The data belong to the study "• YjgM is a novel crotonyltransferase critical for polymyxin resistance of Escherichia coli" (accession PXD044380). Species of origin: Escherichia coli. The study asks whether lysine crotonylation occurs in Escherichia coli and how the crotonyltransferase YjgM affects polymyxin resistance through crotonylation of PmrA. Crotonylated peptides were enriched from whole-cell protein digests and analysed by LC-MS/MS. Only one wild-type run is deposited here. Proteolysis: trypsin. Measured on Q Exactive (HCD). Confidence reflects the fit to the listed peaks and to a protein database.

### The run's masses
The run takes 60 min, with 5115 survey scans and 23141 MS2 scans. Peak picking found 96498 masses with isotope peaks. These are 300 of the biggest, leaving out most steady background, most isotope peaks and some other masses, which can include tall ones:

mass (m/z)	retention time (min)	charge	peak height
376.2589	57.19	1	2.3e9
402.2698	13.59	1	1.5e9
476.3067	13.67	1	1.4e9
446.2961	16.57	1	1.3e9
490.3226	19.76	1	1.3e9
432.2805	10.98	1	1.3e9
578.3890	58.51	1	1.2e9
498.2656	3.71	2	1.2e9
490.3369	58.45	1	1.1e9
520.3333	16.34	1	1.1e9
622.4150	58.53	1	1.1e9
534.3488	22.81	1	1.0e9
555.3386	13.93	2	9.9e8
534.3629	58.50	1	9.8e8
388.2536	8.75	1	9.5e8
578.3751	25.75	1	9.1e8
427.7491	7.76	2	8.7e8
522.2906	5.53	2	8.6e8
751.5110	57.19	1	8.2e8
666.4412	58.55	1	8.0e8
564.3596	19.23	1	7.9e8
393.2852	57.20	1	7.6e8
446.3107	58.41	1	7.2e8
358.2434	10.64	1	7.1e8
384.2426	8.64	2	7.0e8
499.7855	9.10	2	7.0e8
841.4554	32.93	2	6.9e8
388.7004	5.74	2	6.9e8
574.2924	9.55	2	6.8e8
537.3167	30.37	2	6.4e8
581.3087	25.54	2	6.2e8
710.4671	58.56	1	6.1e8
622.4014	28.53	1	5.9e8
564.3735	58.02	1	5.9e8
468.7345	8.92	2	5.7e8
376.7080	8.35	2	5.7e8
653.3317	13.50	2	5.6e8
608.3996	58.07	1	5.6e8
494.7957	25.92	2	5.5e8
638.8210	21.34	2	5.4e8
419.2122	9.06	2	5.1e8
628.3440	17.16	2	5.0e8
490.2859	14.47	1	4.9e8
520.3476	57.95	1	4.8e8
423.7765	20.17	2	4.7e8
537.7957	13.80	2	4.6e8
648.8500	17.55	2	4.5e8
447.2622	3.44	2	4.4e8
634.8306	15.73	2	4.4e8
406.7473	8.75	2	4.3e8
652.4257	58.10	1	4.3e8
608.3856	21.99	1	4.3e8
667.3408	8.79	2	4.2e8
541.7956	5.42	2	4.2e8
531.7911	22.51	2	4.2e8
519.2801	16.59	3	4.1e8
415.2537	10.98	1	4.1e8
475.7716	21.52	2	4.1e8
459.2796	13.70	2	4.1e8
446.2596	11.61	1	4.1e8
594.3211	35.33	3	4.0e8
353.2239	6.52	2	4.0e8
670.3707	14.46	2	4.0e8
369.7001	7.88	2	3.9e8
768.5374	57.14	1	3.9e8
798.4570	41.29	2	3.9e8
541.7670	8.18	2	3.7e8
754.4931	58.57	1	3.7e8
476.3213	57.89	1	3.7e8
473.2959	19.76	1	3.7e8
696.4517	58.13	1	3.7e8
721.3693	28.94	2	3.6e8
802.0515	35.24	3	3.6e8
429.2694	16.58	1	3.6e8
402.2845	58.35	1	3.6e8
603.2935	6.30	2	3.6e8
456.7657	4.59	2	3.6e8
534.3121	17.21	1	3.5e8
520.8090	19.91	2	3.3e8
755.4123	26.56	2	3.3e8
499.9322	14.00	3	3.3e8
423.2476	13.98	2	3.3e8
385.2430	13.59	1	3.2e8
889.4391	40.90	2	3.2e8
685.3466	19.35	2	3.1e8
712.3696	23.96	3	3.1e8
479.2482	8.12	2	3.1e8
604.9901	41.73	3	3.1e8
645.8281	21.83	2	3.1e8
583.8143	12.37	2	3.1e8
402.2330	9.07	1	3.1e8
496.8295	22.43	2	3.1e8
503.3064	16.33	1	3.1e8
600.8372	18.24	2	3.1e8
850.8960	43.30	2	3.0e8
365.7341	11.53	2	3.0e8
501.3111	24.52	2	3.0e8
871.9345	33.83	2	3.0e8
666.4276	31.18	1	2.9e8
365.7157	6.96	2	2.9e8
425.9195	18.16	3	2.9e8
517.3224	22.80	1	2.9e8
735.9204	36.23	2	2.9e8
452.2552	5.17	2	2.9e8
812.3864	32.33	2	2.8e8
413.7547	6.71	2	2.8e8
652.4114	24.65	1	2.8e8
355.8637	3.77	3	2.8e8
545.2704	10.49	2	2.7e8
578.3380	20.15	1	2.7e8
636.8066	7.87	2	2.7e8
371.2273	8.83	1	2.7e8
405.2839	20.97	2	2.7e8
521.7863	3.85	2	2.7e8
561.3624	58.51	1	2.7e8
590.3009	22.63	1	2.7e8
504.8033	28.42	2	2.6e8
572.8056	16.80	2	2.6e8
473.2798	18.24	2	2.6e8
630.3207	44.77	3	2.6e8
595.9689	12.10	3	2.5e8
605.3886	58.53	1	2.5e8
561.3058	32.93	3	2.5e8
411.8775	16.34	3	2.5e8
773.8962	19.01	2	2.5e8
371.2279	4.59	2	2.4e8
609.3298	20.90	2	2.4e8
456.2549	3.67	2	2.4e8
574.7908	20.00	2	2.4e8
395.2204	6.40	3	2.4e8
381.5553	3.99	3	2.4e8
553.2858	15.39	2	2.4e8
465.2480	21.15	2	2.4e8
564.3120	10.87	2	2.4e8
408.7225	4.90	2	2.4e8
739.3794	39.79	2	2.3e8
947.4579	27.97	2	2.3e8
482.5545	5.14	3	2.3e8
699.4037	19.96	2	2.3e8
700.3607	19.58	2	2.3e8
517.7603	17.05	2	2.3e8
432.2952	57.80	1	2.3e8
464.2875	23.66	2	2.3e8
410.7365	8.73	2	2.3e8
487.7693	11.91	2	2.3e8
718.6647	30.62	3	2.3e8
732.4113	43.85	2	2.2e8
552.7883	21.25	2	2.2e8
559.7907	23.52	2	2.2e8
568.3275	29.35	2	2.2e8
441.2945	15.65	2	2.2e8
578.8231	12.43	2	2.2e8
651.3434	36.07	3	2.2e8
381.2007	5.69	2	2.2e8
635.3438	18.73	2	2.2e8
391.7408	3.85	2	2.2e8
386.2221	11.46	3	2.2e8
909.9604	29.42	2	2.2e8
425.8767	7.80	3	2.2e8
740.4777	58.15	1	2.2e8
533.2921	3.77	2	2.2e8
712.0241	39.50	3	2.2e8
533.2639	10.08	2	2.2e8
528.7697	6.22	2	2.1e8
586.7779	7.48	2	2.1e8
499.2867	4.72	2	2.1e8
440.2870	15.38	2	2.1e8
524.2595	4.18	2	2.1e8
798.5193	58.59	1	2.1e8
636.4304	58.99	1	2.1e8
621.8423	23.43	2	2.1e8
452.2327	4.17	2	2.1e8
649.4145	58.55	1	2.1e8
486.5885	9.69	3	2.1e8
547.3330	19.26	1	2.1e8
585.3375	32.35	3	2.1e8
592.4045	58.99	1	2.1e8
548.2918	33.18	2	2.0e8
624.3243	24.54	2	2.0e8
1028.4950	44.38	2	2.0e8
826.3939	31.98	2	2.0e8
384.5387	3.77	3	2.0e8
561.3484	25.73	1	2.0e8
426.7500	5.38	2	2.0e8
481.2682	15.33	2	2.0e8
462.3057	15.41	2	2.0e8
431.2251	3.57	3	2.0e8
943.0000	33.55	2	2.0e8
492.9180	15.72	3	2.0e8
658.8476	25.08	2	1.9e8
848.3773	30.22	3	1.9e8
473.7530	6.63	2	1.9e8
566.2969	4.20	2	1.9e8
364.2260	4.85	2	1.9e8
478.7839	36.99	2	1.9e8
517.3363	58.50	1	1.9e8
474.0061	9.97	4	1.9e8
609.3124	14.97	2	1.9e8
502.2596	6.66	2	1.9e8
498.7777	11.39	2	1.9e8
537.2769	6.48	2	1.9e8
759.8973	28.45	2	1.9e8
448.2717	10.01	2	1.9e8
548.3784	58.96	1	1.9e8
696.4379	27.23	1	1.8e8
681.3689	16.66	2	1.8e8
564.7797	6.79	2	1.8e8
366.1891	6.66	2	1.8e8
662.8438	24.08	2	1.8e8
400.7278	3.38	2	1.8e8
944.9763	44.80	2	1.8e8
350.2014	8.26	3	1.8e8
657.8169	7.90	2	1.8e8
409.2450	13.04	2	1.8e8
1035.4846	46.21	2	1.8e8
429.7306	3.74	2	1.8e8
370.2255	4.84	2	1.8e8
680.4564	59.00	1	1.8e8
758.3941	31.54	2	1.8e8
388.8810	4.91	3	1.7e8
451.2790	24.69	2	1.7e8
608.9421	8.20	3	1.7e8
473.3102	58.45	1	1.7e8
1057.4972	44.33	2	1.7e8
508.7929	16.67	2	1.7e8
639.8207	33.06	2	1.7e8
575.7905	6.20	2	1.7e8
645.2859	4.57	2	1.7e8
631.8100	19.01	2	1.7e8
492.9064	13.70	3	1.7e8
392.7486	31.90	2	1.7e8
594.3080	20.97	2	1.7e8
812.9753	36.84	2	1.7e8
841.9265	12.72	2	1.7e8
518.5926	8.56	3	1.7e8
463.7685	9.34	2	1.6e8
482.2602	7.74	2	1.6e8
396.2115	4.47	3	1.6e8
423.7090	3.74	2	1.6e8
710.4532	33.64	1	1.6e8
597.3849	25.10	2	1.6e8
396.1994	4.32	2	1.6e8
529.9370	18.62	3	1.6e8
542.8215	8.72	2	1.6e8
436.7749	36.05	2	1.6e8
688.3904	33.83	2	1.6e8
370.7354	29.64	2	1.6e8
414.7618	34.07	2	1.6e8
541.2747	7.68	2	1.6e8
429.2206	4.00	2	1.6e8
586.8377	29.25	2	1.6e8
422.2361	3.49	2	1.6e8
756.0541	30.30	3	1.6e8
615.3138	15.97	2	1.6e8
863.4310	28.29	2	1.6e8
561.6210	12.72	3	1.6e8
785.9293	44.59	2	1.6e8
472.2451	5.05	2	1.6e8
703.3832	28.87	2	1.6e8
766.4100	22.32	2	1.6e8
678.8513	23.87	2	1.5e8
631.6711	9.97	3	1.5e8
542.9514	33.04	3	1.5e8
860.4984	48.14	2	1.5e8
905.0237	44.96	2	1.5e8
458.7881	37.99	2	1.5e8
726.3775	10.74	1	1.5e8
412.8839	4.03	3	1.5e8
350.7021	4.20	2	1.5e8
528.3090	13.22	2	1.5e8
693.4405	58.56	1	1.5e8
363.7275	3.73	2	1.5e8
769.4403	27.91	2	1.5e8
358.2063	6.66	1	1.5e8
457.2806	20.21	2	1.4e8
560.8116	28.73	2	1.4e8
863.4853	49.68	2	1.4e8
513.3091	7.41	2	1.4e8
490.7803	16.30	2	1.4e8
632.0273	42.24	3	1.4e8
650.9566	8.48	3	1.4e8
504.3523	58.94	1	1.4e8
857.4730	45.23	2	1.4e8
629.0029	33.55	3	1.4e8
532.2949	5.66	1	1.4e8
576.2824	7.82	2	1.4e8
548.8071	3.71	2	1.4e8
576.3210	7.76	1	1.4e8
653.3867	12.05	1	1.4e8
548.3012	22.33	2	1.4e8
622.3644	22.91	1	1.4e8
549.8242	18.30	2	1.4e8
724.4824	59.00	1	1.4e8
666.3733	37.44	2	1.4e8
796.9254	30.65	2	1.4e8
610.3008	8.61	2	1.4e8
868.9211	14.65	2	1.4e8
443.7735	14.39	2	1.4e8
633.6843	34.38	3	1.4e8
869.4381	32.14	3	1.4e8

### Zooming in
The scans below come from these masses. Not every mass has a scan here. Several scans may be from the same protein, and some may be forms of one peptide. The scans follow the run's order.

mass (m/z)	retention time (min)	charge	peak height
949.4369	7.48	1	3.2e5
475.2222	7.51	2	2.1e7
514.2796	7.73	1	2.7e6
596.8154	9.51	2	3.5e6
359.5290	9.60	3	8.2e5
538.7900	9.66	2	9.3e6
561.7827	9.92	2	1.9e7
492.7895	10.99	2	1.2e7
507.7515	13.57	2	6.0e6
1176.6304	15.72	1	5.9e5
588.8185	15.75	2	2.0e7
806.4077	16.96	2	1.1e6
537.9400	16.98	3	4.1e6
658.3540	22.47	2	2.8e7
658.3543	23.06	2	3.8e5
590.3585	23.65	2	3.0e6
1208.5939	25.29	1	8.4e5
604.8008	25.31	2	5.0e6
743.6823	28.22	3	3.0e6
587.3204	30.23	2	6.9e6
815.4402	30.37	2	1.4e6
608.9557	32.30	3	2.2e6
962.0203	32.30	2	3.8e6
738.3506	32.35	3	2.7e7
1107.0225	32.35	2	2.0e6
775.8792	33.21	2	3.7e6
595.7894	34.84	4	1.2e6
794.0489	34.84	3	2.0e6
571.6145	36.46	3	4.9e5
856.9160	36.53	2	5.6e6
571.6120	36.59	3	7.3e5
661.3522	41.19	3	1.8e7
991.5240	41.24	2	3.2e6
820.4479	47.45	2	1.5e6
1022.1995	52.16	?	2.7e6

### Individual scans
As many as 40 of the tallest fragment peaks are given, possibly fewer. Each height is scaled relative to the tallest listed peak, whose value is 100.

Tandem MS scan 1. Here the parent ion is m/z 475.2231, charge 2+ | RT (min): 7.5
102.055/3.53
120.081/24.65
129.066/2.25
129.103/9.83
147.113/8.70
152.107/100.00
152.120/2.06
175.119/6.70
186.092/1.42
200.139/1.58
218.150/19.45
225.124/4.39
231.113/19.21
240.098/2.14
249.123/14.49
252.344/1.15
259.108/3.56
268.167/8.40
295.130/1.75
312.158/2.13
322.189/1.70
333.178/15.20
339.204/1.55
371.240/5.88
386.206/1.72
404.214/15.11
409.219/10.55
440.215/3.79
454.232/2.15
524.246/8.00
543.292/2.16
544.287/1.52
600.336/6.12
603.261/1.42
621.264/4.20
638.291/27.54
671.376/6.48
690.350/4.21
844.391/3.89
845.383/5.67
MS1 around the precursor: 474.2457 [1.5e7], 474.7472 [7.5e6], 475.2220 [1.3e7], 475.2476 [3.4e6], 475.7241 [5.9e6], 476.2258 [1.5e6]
Peak identities:
Imm-F	120.081
y1	175.119
b2-NH3	295.130
b2	312.158
y2	322.189
y3	409.219
y4	524.246
y5-NH3	621.264
y5	638.291
Best candidate: DK[+68.0262]NDSFR
Assignment confidence: 0.99
Protein: Citrate synthase (gltA, P0ABH7)

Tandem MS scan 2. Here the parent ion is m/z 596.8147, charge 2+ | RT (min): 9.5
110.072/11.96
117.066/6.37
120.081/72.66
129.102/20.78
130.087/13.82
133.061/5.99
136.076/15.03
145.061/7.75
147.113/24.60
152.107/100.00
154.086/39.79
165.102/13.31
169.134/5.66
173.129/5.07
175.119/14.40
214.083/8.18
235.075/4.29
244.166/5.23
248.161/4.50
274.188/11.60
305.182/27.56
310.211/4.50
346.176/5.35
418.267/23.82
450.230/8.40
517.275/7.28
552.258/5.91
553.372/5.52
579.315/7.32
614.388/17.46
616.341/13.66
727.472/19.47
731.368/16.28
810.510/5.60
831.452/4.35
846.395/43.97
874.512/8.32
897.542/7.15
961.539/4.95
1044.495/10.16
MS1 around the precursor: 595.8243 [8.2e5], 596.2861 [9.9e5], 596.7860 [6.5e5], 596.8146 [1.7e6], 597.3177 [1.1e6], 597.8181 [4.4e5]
Peak identities:
a2	117.066
y1-H2O	129.102
y1-NH3	130.087
b2	145.061
y1	147.113
b3-H2O	214.083
y2	248.161
y3	305.182
y4	418.267
y5	614.388
y6	727.472
y7-CH4SO	810.510
y7	874.512
y8-CH4SO	897.542
y8	961.539
Best candidate: GSSSM[+15.9949]LK[+68.0262]IGTK
Assignment confidence: 0.99
Protein: Protein YjdM (yjdM, P0AFJ3)

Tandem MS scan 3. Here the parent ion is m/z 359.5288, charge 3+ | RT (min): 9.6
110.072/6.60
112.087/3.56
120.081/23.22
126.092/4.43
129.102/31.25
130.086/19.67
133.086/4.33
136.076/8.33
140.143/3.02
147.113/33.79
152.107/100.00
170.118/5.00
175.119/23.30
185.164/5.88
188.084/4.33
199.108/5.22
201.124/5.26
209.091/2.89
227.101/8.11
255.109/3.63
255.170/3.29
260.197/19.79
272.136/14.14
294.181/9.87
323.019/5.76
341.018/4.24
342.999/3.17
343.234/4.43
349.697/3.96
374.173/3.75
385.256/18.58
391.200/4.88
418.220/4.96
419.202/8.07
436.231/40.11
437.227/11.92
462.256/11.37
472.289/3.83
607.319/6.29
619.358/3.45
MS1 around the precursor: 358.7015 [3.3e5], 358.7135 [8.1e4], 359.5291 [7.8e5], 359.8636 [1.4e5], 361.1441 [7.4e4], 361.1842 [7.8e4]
Peak identities:
Imm-R-NH3	112.087
Imm-F	120.081
y1-H2O	129.102
y1-NH3	130.086
y1	147.113
b2-NH3	255.109
y2	260.197
b2	272.136
b3	419.202
y4	462.256
Best candidate: RDFK[+68.0262]SDIK
Assignment confidence: 0.99
Protein: Citrate synthase (gltA, P0ABH7)

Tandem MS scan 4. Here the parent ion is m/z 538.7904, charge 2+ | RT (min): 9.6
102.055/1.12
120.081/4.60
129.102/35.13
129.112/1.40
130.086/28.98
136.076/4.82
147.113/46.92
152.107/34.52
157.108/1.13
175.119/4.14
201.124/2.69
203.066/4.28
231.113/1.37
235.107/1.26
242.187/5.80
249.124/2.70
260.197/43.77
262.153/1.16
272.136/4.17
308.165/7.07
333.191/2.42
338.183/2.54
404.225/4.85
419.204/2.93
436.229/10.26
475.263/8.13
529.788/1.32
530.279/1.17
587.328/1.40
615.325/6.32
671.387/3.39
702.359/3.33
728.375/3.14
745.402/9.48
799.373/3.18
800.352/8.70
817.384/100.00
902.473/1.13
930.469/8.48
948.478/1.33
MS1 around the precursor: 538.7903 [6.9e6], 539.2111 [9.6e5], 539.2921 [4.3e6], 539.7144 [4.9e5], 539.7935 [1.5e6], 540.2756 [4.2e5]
The same neutral mass as scan 3, in a different charge state and at about the same time. Shared peaks include that scan's b2, b3, y1 and y2.
Peak identities:
Imm-F	120.081
y1-H2O	129.102
a1	129.112
y1-NH3	130.086
y1	147.113
internal SD	203.066
y2-H2O	242.187
y2	260.197
b2	272.136
b4++	308.165
b3	419.204
parent-H2O++	529.788
parent-NH3++	530.279
a4	587.328
b4	615.325
b5	702.359
b6-H2O	799.373
b6-NH3	800.352
b6	817.384
a7	902.473
b7	930.469
Best candidate: RDFK[+68.0262]SDIK
Assignment confidence: 0.99
Protein: Citrate synthase (gltA, P0ABH7)

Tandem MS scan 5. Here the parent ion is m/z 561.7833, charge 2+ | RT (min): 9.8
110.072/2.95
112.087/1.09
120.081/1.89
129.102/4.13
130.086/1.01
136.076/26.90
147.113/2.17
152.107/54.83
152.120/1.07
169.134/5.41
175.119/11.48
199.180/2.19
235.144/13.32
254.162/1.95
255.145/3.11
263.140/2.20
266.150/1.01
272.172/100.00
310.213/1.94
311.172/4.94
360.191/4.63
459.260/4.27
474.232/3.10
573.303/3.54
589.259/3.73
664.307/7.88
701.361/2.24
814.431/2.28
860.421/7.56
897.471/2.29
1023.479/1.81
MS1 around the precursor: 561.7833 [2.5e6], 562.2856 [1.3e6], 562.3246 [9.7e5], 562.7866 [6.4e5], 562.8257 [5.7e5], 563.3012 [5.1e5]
Peak identities:
Imm-R-NH3	112.087
Imm-Y	136.076
y1	175.119
a2	235.144
y2-H2O	254.162
y2-NH3	255.145
b2	263.140
y2	272.172
internal K[+68.0262]N	311.172
internal YK[+68.0262]	360.191
b3	459.260
internal YK[+68.0262]N	474.232
b4	573.303
internal K[+68.0262]NYD	589.259
y5	664.307
y6	860.421
Best candidate: VYK[+68.0262]NYDPR
Assignment confidence: 0.99
Protein: Citrate synthase (gltA, P0ABH7)

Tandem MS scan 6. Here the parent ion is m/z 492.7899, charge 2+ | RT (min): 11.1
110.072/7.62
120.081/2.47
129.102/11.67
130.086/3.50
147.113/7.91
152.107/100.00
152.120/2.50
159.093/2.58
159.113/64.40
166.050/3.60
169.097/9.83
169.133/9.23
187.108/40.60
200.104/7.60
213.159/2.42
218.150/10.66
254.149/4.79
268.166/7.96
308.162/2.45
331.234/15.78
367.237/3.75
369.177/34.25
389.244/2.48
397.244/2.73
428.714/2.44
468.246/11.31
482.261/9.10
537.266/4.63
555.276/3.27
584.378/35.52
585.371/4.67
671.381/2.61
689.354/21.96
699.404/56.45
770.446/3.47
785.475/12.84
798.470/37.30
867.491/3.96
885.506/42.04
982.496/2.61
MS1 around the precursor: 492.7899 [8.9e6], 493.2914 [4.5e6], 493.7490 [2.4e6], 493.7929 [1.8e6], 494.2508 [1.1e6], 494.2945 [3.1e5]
Peak identities:
y1-H2O	129.102
y1-NH3	130.086
y1	147.113
a2	159.113
b2-H2O	169.097
b2	187.108
y2	218.150
internal GK[+68.0262]	254.149
b3-H2O	268.166
y3	331.234
internal GK[+68.0262]I	367.237
internal DGK[+68.0262]	369.177
internal VDGK[+68.0262]	468.246
internal DGK[+68.0262]I	482.261
y5	584.378
y6	699.404
y7	798.470
y8-H2O	867.491
y8	885.506
Best candidate: VSVDGK[+68.0262]IAK
Assignment confidence: 0.99
Protein: Ribosomal large subunit pseudouridine synthase B (rluB, Q8X4Q8)

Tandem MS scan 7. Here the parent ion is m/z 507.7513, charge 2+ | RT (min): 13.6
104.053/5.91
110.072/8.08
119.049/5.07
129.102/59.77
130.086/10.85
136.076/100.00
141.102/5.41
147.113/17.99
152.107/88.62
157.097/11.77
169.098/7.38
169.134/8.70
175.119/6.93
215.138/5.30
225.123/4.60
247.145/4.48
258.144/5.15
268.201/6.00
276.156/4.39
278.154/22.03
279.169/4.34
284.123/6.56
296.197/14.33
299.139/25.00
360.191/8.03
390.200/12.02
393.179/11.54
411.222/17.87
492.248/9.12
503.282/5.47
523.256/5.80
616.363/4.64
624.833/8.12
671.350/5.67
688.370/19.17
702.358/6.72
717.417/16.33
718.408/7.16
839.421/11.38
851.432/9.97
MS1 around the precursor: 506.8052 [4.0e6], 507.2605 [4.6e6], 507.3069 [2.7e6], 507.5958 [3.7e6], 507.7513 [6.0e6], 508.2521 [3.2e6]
Peak identities:
Imm-M	104.053
y1-H2O	129.102
y1-NH3	130.086
Imm-Y	136.076
y1	147.113
internal K[+68.0262]V-CO	268.201
y2	278.154
internal K[+68.0262]V	296.197
a2	299.139
internal YK[+68.0262]	360.191
y3	393.179
internal K[+68.0262]VD	411.222
y4	492.248
b3	523.256
y5	688.370
y6	851.432
Best candidate: YYK[+68.0262]VDMK
Assignment confidence: 0.99
Protein: Phosphatidylserine decarboxylase proenzyme (psd, P0A8K3)

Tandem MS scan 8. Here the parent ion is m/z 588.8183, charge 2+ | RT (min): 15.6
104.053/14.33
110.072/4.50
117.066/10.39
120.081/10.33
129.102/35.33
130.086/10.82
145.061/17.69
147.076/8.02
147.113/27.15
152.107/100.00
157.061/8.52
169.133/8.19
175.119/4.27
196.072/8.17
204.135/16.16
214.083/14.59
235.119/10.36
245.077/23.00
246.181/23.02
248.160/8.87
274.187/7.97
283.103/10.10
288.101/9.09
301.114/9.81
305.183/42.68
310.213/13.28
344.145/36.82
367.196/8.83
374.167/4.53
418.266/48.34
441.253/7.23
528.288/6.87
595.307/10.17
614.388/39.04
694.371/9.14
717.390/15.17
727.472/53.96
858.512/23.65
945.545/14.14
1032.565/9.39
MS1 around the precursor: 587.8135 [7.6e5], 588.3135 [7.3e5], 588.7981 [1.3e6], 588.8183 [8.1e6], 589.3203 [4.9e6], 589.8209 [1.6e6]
Compared with scan 2, this peptide measures about 15.99 Da lighter. Recurring here: scan 2's b2, y1, y2, y3, y4, y5 and y6. Shifted by that mass: that scan's y7 to 858.512, y8 to 945.545.
Peak identities:
Imm-M	104.053
a2	117.066
y1-H2O	129.102
y1-NH3	130.086
b2	145.061
y1	147.113
b3-H2O	214.083
y2	248.160
b4-H2O	301.114
y3	305.183
internal LK[+68.0262]	310.213
y4	418.266
internal MLK[+68.0262]	441.253
internal SMLK[+68.0262]	528.288
y5	614.388
y6	727.472
y7	858.512
y8	945.545
Best candidate: GSSSMLK[+68.0262]IGTK
Assignment confidence: 0.99
Protein: Protein YjdM (yjdM, P0AFJ3)

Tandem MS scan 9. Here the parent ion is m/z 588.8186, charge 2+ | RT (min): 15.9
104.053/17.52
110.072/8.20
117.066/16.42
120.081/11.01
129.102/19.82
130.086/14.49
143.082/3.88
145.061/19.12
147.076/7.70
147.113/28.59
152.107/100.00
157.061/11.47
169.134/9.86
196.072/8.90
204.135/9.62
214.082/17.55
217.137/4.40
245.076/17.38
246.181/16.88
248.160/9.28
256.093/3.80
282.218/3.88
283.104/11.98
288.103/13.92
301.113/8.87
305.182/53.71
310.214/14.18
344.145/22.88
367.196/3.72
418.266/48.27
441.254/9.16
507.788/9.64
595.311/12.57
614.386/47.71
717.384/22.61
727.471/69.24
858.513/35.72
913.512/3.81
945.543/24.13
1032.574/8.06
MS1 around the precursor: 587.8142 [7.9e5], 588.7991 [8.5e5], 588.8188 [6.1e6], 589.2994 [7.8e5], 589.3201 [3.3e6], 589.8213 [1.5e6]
The same precursor as scan 8 and at about the same time. Recurring here: scan 8's y1, y2, y3, y4, y5, y6, y7 and y8.
Peak identities:
Imm-M	104.053
a2	117.066
y1-H2O	129.102
y1-NH3	130.086
b2	145.061
y1	147.113
b3-H2O	214.082
y2	248.160
internal LK[+68.0262]-CO	282.218
b4-H2O	301.113
y3	305.182
internal LK[+68.0262]	310.214
y4	418.266
internal MLK[+68.0262]	441.254
y9-H2O++	507.788
y5	614.386
y6	727.471
y7	858.513
y8	945.543
y9	1032.574
Best candidate: GSSSMLK[+68.0262]IGTK
Assignment confidence: 0.99
Protein: Protein YjdM (yjdM, P0AFJ3)

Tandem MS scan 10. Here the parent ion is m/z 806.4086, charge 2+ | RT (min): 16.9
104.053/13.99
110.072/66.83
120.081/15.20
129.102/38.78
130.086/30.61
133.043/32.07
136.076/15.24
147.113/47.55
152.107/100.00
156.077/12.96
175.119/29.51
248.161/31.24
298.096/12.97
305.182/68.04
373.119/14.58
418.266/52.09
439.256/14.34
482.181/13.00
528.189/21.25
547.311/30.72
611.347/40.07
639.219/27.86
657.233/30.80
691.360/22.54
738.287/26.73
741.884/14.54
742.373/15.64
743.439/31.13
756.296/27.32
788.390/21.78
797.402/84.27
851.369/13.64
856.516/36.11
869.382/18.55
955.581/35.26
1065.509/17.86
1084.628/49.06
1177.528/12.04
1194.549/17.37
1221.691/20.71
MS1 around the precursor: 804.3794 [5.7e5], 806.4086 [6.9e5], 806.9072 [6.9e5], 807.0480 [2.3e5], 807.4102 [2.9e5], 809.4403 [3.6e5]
Peak identities:
Imm-H	110.072
y1-H2O	129.102
y1-NH3	130.086
Imm-C(cam)	133.043
y1	147.113
y2	248.161
internal C[+57.0215]H	298.096
y3	305.182
b3-H2O	373.119
y4	418.266
internal LK[+68.0262]E	439.256
b4	528.189
y5	547.311
y10++	611.347
b5-H2O	639.219
b5	657.233
y11++	691.360
b6-H2O	738.287
y12++	741.884
y6	743.439
b6	756.296
parent-H2O++	797.402
b7-H2O	851.369
y7	856.516
b7	869.382
y8	955.581
b8	1065.509
y9	1084.628
b9-NH3	1177.528
b9	1194.549
y10	1221.691
Best candidate: ETC[+57.0215]HEVLK[+68.0262]ELGTK
Assignment confidence: 0.99
Protein: Citrate synthase (gltA, P0ABH7)

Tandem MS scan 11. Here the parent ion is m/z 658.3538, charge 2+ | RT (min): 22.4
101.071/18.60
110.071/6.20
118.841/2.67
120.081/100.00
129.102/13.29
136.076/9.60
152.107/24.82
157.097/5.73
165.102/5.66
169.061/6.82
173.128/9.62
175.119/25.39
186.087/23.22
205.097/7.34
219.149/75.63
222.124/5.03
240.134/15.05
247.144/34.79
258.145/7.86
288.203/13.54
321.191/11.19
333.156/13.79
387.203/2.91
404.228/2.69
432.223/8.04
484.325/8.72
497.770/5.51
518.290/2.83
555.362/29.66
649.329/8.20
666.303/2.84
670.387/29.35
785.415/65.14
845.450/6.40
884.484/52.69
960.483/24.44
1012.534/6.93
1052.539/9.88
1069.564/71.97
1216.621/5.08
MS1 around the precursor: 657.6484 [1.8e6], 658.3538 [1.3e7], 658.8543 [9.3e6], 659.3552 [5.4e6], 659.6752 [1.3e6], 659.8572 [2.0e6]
Peak identities:
Imm-Q	101.071
Imm-F	120.081
y1	175.119
internal GQ	186.087
internal FG	205.097
a2	219.149
b2	247.144
y2	288.203
internal FGQ	333.156
a4	404.228
b4	432.223
y3	484.325
y8-H2O++	497.770
y4	555.362
y5	670.387
y6	785.415
y7	884.484
y8	1012.534
y9-NH3	1052.539
y9	1069.564
y10	1216.621
Best candidate: VFGQVDDAK[+68.0262]LR
Assignment confidence: 0.99
Protein: Ribosomal large subunit pseudouridine synthase B (rluB, Q8X4Q8)

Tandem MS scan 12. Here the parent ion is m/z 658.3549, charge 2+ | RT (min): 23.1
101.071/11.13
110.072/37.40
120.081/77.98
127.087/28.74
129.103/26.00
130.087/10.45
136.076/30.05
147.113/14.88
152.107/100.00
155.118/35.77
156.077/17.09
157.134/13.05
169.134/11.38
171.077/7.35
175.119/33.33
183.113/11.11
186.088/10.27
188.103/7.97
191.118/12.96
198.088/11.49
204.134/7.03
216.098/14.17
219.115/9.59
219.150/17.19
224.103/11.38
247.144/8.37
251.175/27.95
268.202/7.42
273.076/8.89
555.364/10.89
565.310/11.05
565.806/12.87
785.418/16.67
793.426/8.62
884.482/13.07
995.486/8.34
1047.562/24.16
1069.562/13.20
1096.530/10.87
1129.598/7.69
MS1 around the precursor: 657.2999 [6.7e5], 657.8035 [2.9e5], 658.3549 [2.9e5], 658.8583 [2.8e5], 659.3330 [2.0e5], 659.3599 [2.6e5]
The same precursor as scan 11. The peaks in common include scan 11's b2, y1, y4, y6, y7 and y9.
Peak identities:
Imm-Q	101.071
Imm-F	120.081
y1	175.119
a2	219.150
b2	247.144
y4	555.364
y6	785.418
y7	884.482
y9	1069.562
Best candidate: VFGQVDDAK[+68.0262]LR
Assignment confidence: 0.99
Protein: Ribosomal large subunit pseudouridine synthase B (rluB, Q8X4Q8)

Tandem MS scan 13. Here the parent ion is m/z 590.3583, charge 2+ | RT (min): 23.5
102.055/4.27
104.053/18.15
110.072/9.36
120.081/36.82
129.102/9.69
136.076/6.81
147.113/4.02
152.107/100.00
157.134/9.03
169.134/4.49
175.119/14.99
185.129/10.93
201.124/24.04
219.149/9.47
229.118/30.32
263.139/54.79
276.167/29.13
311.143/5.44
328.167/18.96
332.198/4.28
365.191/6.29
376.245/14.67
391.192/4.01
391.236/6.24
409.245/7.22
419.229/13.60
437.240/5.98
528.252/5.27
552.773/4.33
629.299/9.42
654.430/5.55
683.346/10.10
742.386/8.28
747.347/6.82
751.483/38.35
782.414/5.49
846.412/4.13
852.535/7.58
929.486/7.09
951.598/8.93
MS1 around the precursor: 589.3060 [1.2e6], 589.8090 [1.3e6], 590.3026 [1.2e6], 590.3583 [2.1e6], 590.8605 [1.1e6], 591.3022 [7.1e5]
Peak identities:
Imm-E	102.055
y1	175.119
a2	201.124
b2	229.118
y6++	376.245
y5	654.430
y6	751.483
y7	852.535
y8	951.598
Best candidate: VEVTPGLK[+68.0262]IR
Assignment confidence: 0.99
Protein: Ribosomal large subunit pseudouridine synthase B (rluB, Q8X4Q8)

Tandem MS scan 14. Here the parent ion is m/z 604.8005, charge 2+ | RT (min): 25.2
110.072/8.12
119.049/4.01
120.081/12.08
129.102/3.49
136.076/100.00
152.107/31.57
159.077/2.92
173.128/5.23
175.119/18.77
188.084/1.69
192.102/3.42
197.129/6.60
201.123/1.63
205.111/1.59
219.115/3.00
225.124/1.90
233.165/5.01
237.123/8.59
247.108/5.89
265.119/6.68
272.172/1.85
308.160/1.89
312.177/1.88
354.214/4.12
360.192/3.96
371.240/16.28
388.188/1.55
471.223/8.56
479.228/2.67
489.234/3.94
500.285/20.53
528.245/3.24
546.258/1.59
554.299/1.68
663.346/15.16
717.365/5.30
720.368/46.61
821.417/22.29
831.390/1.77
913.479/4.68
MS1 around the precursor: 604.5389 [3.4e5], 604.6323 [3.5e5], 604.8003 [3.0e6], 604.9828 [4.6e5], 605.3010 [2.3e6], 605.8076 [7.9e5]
Peak identities:
Imm-Y	136.076
internal TG	159.077
y1	175.119
a2	197.129
b2	225.124
internal YT-CO	237.123
internal YT-H2O	247.108
internal YT	265.119
y2-NH3	354.214
a3	360.192
y2	371.240
b3	388.188
b4-H2O	471.223
b4	489.234
y3	500.285
b5-H2O	528.245
b5	546.258
y4	663.346
y5	720.368
y6	821.417
Best candidate: [-17.0265]-QLYTGYEK[+68.0262]R
Assignment confidence: 0.99
Protein: Citrate synthase (gltA, P0ABH7)

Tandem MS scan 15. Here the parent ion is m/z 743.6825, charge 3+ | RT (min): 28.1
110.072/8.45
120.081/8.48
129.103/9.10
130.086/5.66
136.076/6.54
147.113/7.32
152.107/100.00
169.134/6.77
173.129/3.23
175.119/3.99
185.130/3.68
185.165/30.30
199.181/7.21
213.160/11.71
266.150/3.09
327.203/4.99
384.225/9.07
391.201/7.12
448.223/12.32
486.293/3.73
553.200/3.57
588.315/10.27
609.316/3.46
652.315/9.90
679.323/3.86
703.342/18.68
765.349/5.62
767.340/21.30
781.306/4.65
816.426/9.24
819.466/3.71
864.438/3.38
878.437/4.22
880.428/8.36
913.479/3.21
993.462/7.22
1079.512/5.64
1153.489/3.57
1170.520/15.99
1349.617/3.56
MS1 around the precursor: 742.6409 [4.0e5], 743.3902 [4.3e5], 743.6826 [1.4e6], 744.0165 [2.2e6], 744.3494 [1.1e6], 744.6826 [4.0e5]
Peak identities:
Imm-H	110.072
Imm-F	120.081
y1-H2O	129.103
y1-NH3	130.086
y1	147.113
a2	185.165
b2	213.160
y3-CH4SO	327.203
y4-CH4SO	384.225
y3	391.201
y4	448.223
y6-CH4SO	588.315
y6	652.315
y7-CH4SO	703.342
b7	765.349
y7	767.340
y8-CH4SO	816.426
b8	878.437
y8	880.428
b9	993.462
b10	1153.489
b11	1349.617
Best candidate: LVEGDHNIDC[+57.0215]K[+68.0262]IDGFGPM[+15.9949]K
Assignment confidence: 0.99
Protein: Protein YjdM (yjdM, P0AFJ3)

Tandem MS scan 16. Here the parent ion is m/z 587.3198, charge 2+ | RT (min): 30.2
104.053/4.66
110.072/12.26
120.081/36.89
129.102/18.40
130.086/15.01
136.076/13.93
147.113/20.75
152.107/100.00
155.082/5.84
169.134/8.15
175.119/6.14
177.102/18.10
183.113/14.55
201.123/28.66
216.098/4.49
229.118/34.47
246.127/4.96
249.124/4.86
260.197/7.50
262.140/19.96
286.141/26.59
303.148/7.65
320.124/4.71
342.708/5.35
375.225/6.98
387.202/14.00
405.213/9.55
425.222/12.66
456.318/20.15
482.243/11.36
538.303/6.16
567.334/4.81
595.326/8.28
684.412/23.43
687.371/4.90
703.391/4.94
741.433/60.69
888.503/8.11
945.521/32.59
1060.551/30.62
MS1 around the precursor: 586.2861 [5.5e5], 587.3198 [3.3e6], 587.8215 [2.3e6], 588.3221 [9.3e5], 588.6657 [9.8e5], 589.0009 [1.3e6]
Peak identities:
Imm-M	104.053
Imm-F	120.081
y1-H2O	129.102
y1-NH3	130.086
y1	147.113
internal GP	155.082
a2	201.123
b2	229.118
y2	260.197
b3	286.141
internal DGF	320.124
y5++	342.708
internal PMK[+68.0262]	425.222
y3	456.318
internal GPMK[+68.0262]	482.243
internal PMK[+68.0262]L	538.303
y5	684.412
y6	741.433
y7	888.503
y8	945.521
y9	1060.551
Best candidate: IDGFGPMK[+68.0262]LK
Assignment confidence: 0.99
Protein: Protein YjdM (yjdM, P0AFJ3)

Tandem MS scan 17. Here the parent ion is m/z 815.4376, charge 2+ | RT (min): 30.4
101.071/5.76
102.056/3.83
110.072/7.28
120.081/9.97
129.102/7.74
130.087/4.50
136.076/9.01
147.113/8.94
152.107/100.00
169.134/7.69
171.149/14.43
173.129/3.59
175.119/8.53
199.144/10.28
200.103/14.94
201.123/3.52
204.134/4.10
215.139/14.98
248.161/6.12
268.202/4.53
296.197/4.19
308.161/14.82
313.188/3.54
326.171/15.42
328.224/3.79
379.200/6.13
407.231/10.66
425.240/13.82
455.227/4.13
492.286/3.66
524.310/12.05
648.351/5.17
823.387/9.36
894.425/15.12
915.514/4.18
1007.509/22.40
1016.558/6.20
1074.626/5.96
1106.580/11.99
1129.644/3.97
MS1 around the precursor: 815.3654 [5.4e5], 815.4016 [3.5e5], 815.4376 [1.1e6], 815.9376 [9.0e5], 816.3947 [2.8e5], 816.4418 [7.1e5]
Peak identities:
Imm-E	102.056
y1-H2O	129.102
y1-NH3	130.087
y1	147.113
a2	171.149
b2	199.144
y2	248.161
y3	379.200
internal VEK[+68.0262]-H2O	407.231
internal VEK[+68.0262]	425.240
y4	492.286
b4	524.310
y7	823.387
y8	894.425
y9	1007.509
y10	1106.580
Best candidate: VVEK[+68.0262]VIASDELMTK
Assignment confidence: 0.90
Protein: Putative acid--amine ligase YgiC (ygiC, P0ADT7)

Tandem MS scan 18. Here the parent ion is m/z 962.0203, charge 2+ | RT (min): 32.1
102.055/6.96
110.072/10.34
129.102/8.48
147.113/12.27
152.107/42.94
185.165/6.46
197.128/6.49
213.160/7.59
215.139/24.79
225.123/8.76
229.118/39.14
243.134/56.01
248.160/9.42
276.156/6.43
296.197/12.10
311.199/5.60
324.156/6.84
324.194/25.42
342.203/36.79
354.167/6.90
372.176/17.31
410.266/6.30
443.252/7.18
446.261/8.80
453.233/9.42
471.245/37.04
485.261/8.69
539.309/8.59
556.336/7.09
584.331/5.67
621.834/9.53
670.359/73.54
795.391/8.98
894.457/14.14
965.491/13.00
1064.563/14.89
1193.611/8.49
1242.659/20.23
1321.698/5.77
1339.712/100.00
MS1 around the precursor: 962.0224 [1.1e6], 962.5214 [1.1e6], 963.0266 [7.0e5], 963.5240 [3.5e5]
Peak identities:
a1	102.055
y1-H2O	129.102
y1	147.113
internal LV-CO	185.165
internal LV	213.160
a2	215.139
b2-H2O	225.123
internal VE	229.118
b2	243.134
y2	276.156
internal K[+68.0262]V	296.197
internal PPE	324.156
b3-H2O	324.194
b3	342.203
a4	443.252
y4	446.261
b4-H2O	453.233
b4	471.245
a5	556.336
b5	584.331
y11++	621.834
y12++	670.359
y11	1242.659
y12-H2O	1321.698
y12	1339.712
Best candidate: ELVELPPETSSK[+68.0262]VAVEK
Assignment confidence: 0.98
Protein: Ribosomal large subunit pseudouridine synthase B (rluB, Q8X4Q8)

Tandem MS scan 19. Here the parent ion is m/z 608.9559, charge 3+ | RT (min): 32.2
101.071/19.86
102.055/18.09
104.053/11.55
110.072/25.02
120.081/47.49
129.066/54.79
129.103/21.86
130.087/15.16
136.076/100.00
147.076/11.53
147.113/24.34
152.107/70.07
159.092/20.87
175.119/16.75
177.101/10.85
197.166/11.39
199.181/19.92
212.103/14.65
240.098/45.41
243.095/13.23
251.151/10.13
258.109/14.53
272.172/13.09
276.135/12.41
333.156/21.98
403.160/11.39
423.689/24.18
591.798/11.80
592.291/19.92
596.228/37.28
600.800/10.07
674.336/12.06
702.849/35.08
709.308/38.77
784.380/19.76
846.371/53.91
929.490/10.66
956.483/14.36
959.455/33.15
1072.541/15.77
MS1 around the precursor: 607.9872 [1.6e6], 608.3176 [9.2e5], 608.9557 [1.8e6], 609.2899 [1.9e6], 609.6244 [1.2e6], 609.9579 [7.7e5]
Peak identities:
Imm-Q	101.071
a1	102.055
Imm-H	110.072
Imm-F	120.081
Imm-Y	136.076
y1	175.119
b2-H2O	240.098
internal LH	251.151
b2	258.109
internal FQ	276.135
internal GFQ	333.156
b3-H2O	403.160
y6++	423.689
y9-H2O++	591.798
y9-NH3++	592.291
y4	596.228
y9++	600.800
y10++	674.336
y11++	702.849
y5	709.308
y12++	784.380
y6	846.371
y7	959.455
y8	1072.541
Best candidate: EQYGFQLLHLTC[+57.0215]C[+57.0215]R
Assignment confidence: 0.99
Protein: Putative acid--amine ligase YgiC (ygiC, P0ADT7)

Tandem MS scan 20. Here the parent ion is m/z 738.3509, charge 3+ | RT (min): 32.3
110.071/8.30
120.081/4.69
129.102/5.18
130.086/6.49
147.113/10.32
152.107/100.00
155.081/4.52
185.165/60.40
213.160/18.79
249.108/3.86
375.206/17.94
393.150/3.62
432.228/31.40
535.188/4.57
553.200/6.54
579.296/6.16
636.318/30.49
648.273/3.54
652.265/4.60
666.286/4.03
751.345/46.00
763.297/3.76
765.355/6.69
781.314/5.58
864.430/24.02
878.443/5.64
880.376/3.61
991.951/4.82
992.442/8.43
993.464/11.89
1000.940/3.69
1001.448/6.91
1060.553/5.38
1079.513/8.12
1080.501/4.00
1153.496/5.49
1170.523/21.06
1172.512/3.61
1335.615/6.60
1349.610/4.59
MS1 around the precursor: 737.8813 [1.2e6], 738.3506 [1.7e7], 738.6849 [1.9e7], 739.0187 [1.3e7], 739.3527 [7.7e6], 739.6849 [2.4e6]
Against scan 15, this peptide measures about 15.99 Da lighter. Shared peaks include that scan's b2, b7, b8, b9, b10, b11 and y1. Moved by the same mass: scan 15's y3 to 375.206, y4 to 432.228, y6 to 636.318, y7 to 751.345, y8 to 864.430.
Peak identities:
Imm-H	110.071
Imm-F	120.081
y1-H2O	129.102
y1-NH3	130.086
y1	147.113
internal GP	155.081
a2	185.165
b2	213.160
y3	375.206
y4	432.228
y5	579.296
y6	636.318
y7	751.345
b7	765.355
y8	864.430
b8	878.443
y17-NH3++	992.442
b9	993.464
y17++	1000.940
y17++ 13C	1001.448
y9	1060.553
b10	1153.496
y11	1335.615
b11	1349.610
Best candidate: LVEGDHNIDC[+57.0215]K[+68.0262]IDGFGPMK
Assignment confidence: 0.99
Protein: Protein YjdM (yjdM, P0AFJ3)

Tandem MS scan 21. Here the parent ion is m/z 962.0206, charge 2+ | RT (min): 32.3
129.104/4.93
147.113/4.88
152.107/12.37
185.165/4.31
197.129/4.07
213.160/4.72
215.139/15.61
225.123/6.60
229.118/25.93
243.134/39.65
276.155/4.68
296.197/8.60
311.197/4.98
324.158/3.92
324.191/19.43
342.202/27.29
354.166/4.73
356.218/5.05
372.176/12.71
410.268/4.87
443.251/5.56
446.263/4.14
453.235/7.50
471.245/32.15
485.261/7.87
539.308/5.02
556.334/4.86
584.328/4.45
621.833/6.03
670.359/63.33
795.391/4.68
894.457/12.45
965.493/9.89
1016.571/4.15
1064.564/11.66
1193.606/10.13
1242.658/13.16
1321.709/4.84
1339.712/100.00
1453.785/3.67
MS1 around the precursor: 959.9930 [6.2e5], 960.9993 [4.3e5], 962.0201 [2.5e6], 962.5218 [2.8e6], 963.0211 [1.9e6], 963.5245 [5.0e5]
The same precursor as scan 18 and at about the same time. Shared peaks include scan 18's b5, y1, y2, y4, y11, y11++, y12 and y12++.
Peak identities:
y1	147.113
internal LV-CO	185.165
internal LV	213.160
a2	215.139
b2-H2O	225.123
internal VE	229.118
b2	243.134
y2	276.155
internal K[+68.0262]V	296.197
internal PPE	324.158
b3-H2O	324.191
b3	342.202
a4	443.251
y4	446.263
b4-H2O	453.235
b4	471.245
a5	556.334
b5	584.328
y11++	621.833
y12++	670.359
y9	1016.571
y11	1242.658
y12-H2O	1321.709
y12	1339.712
Best candidate: ELVELPPETSSK[+68.0262]VAVEK
Assignment confidence: 0.95
Protein: Ribosomal large subunit pseudouridine synthase B (rluB, Q8X4Q8)

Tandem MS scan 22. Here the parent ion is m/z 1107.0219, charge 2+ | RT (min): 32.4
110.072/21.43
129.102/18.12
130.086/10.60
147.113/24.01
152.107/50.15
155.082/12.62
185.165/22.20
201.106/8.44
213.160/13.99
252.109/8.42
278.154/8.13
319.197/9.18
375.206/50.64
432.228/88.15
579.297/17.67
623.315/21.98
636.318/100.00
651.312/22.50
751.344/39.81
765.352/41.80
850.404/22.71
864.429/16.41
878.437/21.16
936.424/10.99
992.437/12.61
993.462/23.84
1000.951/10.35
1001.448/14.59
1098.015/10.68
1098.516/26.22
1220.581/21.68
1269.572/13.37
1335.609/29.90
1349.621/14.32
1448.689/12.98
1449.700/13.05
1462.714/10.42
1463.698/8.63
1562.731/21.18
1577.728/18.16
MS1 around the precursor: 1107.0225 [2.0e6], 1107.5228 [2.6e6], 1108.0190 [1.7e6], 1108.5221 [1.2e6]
The same neutral mass as scan 20, in a different charge state and at about the same time. Recurring here: scan 20's y3, y4, y5, y6, y7, y8, y11 and y17++.
Peak identities:
Imm-H	110.072
y1-H2O	129.102
y1-NH3	130.086
y1	147.113
internal GP	155.082
a2	185.165
b2	213.160
internal HN	252.109
y2	278.154
y3	375.206
y4	432.228
y5	579.297
a6	623.315
y6	636.318
b6	651.312
y7	751.344
b7	765.352
y14++	850.404
y8	864.429
b8	878.437
y16++	936.424
y17-NH3++	992.437
b9	993.462
y17++	1000.951
y17++ 13C	1001.448
parent-H2O++	1098.015
parent-NH3++	1098.516
y10	1220.581
y11	1335.609
b11	1349.621
y12	1448.689
y12 13C	1449.700
y13	1562.731
b13	1577.728
Best candidate: LVEGDHNIDC[+57.0215]K[+68.0262]IDGFGPMK
Assignment confidence: 0.99
Protein: Protein YjdM (yjdM, P0AFJ3)

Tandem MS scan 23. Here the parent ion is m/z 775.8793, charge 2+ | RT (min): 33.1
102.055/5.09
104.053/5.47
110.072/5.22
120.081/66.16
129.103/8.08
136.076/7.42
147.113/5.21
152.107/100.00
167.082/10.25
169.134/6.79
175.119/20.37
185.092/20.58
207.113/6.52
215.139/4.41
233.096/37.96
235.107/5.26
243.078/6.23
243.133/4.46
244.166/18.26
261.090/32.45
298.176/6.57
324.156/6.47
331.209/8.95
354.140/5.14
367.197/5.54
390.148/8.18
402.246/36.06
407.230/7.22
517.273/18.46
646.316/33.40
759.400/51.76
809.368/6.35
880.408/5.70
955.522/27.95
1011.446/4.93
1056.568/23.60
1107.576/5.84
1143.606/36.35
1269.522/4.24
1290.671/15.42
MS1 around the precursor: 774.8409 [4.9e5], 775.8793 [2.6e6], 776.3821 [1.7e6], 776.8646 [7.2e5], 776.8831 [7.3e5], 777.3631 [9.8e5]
Peak identities:
a1	102.055
Imm-M	104.053
Imm-F	120.081
y1	175.119
internal FS-CO	207.113
internal LE-CO	215.139
a2	233.096
internal FS	235.107
b2-H2O	243.078
internal LE	243.133
b2	261.090
internal TK[+68.0262]	298.176
y3	331.209
b3-H2O	390.148
y4	402.246
y5	517.273
y6	646.316
y7	759.400
y8	955.522
y9	1056.568
y10	1143.606
y11	1290.671
Best candidate: EMFSTK[+68.0262]LEDAGVR
Assignment confidence: 0.99
Protein: Putative acid--amine ligase YgiC (ygiC, P0ADT7)

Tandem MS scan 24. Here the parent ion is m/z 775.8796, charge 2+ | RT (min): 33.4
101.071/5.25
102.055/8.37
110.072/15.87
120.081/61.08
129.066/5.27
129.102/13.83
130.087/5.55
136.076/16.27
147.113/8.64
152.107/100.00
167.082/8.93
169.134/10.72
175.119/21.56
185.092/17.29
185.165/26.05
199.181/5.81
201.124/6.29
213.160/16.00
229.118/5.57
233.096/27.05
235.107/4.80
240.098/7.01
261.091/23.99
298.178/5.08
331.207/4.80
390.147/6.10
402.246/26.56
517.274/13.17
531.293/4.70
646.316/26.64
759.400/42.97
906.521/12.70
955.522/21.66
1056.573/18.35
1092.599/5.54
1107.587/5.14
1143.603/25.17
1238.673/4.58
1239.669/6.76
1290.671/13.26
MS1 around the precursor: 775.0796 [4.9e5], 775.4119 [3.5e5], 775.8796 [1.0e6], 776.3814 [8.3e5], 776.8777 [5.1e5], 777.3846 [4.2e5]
The same precursor as scan 23 and at about the same time. The peaks in common include that scan's y4, y5, y6, y7, y8, y9, y10 and y11.
Peak identities:
internal AG-CO	101.071
a1	102.055
Imm-F	120.081
internal AG	129.066
y1	175.119
a2	233.096
internal FS	235.107
b2	261.091
internal TK[+68.0262]	298.178
y3	331.207
b3-H2O	390.147
y4	402.246
y5	517.274
y6	646.316
y7	759.400
y8	955.522
y9	1056.573
y10	1143.603
y11	1290.671
Best candidate: EMFSTK[+68.0262]LEDAGVR
Assignment confidence: 0.99
Protein: Putative acid--amine ligase YgiC (ygiC, P0ADT7)

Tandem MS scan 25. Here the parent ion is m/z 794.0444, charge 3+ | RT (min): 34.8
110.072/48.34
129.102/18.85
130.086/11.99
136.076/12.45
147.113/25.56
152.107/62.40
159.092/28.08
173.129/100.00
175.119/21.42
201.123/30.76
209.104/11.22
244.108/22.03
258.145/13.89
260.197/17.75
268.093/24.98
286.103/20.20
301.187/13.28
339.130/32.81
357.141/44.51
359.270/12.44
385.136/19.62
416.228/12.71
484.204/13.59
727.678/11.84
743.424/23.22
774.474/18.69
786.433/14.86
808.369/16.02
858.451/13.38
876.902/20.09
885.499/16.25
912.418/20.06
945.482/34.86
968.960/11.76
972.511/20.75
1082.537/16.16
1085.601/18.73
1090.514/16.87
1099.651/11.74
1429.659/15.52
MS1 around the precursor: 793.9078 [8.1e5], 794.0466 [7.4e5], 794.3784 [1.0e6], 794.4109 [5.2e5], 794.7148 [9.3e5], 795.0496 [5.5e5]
Peak identities:
Imm-H	110.072
Imm-W	159.092
a2	173.129
y1	175.119
b2	201.123
internal AH	209.104
internal GW	244.108
b3	258.145
y6	743.424
y13++	808.369
y7	858.451
y14++	876.902
y15++	912.418
y8	945.482
y16++	968.960
y9	1082.537
y18++	1090.514
y12	1429.659
Best candidate: TVGWIAHWSEMHSDGMK[+68.0262]IAR
Assignment confidence: 0.90
Protein: Citrate synthase (gltA, P0ABH7)

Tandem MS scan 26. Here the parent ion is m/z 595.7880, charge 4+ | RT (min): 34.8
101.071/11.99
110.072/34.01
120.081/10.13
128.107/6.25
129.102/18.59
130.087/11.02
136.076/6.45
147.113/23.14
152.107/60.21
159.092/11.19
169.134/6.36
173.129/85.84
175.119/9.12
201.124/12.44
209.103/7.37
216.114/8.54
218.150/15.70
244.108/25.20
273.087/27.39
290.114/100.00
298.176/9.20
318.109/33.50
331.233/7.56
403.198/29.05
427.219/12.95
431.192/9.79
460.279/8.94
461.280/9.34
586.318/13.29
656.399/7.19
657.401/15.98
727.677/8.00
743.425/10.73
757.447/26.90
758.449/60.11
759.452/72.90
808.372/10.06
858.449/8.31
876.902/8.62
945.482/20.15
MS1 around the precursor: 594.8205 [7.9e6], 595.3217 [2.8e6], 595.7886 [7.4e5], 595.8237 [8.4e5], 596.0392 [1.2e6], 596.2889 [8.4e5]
Peak identities:
Imm-H	110.072
Imm-W	159.092
a2	173.129
y1	175.119
b2	201.124
y6	743.425
y13++	808.372
y7	858.449
y14++	876.902
y8	945.482
Best candidate: TVGWIAHWSEMHSDGMK[+68.0262]IAR
Assignment confidence: 0.40
Other possibilities: something else, probability 0.60
Protein: Citrate synthase (gltA, P0ABH7), if the peptide is right

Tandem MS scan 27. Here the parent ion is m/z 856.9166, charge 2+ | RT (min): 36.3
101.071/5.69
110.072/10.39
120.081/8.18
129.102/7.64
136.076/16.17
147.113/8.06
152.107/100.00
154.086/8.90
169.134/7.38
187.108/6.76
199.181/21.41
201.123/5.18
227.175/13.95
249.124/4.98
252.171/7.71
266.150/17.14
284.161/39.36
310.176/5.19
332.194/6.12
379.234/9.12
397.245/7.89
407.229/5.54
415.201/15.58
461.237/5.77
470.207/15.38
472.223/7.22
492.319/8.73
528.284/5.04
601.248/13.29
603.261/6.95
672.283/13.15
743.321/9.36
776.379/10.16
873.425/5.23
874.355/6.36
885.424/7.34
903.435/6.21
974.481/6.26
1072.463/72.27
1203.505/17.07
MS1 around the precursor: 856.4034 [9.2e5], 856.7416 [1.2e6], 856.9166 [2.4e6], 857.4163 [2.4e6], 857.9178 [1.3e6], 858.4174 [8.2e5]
Peak identities:
y1-H2O	129.102
Imm-Y	136.076
y1	147.113
a2	199.181
b2	227.175
y2	310.176
internal LSK[+68.0262]-H2O	379.234
internal LSK[+68.0262]	397.245
internal SK[+68.0262]M	415.201
y3	470.207
internal PTMAA	472.223
b4-H2O	492.319
internal LSK[+68.0262]M	528.284
y4	601.248
internal PTMAAM	603.261
y5	672.283
y6	743.321
y7	874.355
y9	1072.463
y10	1203.505
Best candidate: LLSK[+68.0262]MPTMAAMC[+57.0215]YK
Assignment confidence: 0.99
Protein: Citrate synthase (gltA, P0ABH7)

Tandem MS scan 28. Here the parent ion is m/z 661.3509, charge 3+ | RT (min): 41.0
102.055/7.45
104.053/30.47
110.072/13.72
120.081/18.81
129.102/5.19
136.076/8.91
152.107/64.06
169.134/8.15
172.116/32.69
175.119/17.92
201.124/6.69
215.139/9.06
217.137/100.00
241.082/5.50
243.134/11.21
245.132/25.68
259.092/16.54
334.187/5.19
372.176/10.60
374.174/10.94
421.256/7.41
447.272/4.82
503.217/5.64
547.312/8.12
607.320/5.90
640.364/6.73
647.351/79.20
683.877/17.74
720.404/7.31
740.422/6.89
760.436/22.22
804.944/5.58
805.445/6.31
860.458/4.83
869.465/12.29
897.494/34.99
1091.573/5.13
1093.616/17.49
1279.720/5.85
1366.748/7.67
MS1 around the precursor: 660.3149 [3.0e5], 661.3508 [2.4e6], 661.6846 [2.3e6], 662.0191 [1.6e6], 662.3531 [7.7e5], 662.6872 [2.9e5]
Peak identities:
Imm-E	102.055
Imm-M	104.053
Imm-H	110.072
Imm-F	120.081
y1	175.119
internal IS	201.124
internal LE-CO	215.139
a2	217.137
internal EE-H2O	241.082
internal LE	243.134
b2	245.132
internal EE	259.092
internal K[+68.0262]H	334.187
internal LEE	372.176
b3	374.174
y3	421.256
internal K[+68.0262]HI	447.272
b4	503.217
y8++	547.312
y10++	640.364
y5	647.351
y11++	683.877
y12++	740.422
y6	760.436
y13++	804.944
y13++ 13C	805.445
y14-H2O++	860.458
y14++	869.465
y7	897.494
y8	1093.616
y10	1279.720
y11	1366.748
Best candidate: MLEEISSVK[+68.0262]HIPEFVR
Assignment confidence: 0.99
Protein: Citrate synthase (gltA, P0ABH7)

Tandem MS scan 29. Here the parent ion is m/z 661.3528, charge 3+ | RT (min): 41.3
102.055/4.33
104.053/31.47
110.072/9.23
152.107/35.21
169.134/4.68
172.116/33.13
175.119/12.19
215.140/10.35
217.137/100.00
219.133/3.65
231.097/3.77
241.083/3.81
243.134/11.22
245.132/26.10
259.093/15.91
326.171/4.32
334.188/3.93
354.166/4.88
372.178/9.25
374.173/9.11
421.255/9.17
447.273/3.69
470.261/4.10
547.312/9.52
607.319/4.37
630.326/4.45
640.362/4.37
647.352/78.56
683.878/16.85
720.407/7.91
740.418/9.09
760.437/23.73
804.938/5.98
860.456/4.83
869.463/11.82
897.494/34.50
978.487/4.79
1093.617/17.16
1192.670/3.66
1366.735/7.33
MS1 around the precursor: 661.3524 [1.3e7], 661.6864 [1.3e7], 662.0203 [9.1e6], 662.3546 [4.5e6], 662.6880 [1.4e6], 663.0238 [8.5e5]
The same precursor as scan 28 and at about the same time. Recurring here: scan 28's y7, y8, y8++, y10++, y11++, y12++, y13++ and y14++.
Peak identities:
Imm-E	102.055
Imm-M	104.053
Imm-H	110.072
y1	175.119
internal LE-CO	215.140
a2	217.137
internal EE-CO	231.097
internal EE-H2O	241.083
internal LE	243.134
b2	245.132
internal EE	259.093
internal K[+68.0262]H	334.188
internal LEE-H2O	354.166
internal LEE	372.178
b3	374.173
y3	421.255
internal K[+68.0262]HI	447.273
internal SSVK[+68.0262]	470.261
y8++	547.312
y5-NH3	630.326
y10++	640.362
y5	647.352
y11++	683.878
y12++	740.418
y6	760.437
y13++	804.938
y14-H2O++	860.456
y14++	869.463
y7	897.494
y8	1093.617
Best candidate: MLEEISSVK[+68.0262]HIPEFVR
Assignment confidence: 0.99
Protein: Citrate synthase (gltA, P0ABH7)

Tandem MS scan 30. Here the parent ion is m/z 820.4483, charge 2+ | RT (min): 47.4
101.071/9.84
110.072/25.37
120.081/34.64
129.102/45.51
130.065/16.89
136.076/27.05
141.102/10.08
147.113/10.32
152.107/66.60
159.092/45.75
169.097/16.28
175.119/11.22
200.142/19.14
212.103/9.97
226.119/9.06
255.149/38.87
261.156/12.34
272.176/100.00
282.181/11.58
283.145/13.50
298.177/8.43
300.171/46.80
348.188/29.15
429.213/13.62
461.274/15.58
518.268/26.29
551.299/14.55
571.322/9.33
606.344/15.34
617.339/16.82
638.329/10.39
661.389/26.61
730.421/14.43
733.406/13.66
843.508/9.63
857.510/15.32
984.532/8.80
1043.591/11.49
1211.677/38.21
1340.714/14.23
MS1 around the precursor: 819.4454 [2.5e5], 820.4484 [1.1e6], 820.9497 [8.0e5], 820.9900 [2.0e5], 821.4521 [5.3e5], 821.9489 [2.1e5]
Peak identities:
y1-H2O	129.102
internal PA-CO	141.102
y1	147.113
Imm-W	159.092
internal PA	169.097
y2	261.156
a2	272.176
b2	300.171
y3	348.188
b3	429.213
y4	461.274
internal PAWK[+68.0262]	551.299
y10++	606.344
internal PAWK[+68.0262]S	638.329
y6	661.389
y7	857.510
y8	1043.591
y10	1211.677
y11	1340.714
Best candidate: WLEPAWK[+68.0262]SIISNK
Assignment confidence: 0.99
Protein: Putative acid--amine ligase YgiC (ygiC, P0ADT7)

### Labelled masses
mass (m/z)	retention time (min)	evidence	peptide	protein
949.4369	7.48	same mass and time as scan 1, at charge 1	DK[+68.0262]NDSFR	gltA
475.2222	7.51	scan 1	DK[+68.0262]NDSFR	gltA
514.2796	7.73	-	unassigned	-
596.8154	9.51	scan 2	GSSSM[+15.9949]LK[+68.0262]IGTK	yjdM
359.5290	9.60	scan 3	RDFK[+68.0262]SDIK	gltA
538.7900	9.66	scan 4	RDFK[+68.0262]SDIK	gltA
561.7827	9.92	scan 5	VYK[+68.0262]NYDPR	gltA
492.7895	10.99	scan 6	VSVDGK[+68.0262]IAK	rluB
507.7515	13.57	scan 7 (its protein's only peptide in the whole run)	YYK[+68.0262]VDMK	psd (rests on one peptide)
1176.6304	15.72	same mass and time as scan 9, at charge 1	GSSSMLK[+68.0262]IGTK	yjdM
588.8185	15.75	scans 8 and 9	GSSSMLK[+68.0262]IGTK	yjdM
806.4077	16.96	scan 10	ETC[+57.0215]HEVLK[+68.0262]ELGTK	gltA
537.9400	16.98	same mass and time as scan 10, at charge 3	ETC[+57.0215]HEVLK[+68.0262]ELGTK	gltA
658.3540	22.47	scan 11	VFGQVDDAK[+68.0262]LR	rluB
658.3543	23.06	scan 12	VFGQVDDAK[+68.0262]LR	rluB
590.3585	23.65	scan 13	VEVTPGLK[+68.0262]IR	rluB
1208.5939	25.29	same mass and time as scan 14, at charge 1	[-17.0265]-QLYTGYEK[+68.0262]R	gltA
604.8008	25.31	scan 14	[-17.0265]-QLYTGYEK[+68.0262]R	gltA
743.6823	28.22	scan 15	LVEGDHNIDC[+57.0215]K[+68.0262]IDGFGPM[+15.9949]K	yjdM
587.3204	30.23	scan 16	IDGFGPMK[+68.0262]LK	yjdM
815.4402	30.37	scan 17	VVEK[+68.0262]VIASDELMTK	ygiC
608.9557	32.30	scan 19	EQYGFQLLHLTC[+57.0215]C[+57.0215]R	ygiC
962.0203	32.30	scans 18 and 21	ELVELPPETSSK[+68.0262]VAVEK	rluB
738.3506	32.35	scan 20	LVEGDHNIDC[+57.0215]K[+68.0262]IDGFGPMK	yjdM
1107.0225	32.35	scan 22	LVEGDHNIDC[+57.0215]K[+68.0262]IDGFGPMK	yjdM
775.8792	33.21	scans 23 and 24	EMFSTK[+68.0262]LEDAGVR	ygiC
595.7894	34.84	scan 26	TVGWIAHWSEMHSDGMK[+68.0262]IAR (only a guess)	gltA, if the peptide is right
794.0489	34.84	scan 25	TVGWIAHWSEMHSDGMK[+68.0262]IAR	gltA
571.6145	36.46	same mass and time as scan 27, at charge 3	LLSK[+68.0262]MPTMAAMC[+57.0215]YK	gltA
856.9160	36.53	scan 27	LLSK[+68.0262]MPTMAAMC[+57.0215]YK	gltA
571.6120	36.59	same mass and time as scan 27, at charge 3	LLSK[+68.0262]MPTMAAMC[+57.0215]YK	gltA
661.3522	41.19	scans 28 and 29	MLEEISSVK[+68.0262]HIPEFVR	gltA
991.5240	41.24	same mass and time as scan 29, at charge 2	MLEEISSVK[+68.0262]HIPEFVR	gltA
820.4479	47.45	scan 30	WLEPAWK[+68.0262]SIISNK	ygiC
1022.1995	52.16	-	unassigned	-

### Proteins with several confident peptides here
- Scans 1, 3, 4, 5, 10, 14, 25, 27, 28 and 29: 8 peptides of Citrate synthase (gltA, P0ABH7). These scans cover residues 165-178, 275-290, 294-300, 308-315, 321-333, 389-408 and 411-426 of its 427 residues. Scan 26 may belong here too.
- Scans 2, 8, 9, 15, 16, 20 and 22: 3 peptides of Protein YjdM (yjdM, P0AFJ3). These scans cover residues 68-78 and 84-104 of its 111 residues.
- Scans 6, 11, 12, 13, 18 and 21: 4 peptides of Ribosomal large subunit pseudouridine synthase B (rluB, Q8X4Q8). These scans cover residues 29-37, 42-51, 144-154 and 242-258 of its 290 residues.
- Scans 17, 19, 23, 24 and 30: 4 peptides of Putative acid--amine ligase YgiC (ygiC, P0ADT7). These scans cover residues 62-75, 167-180 and 242-267 of its 386 residues.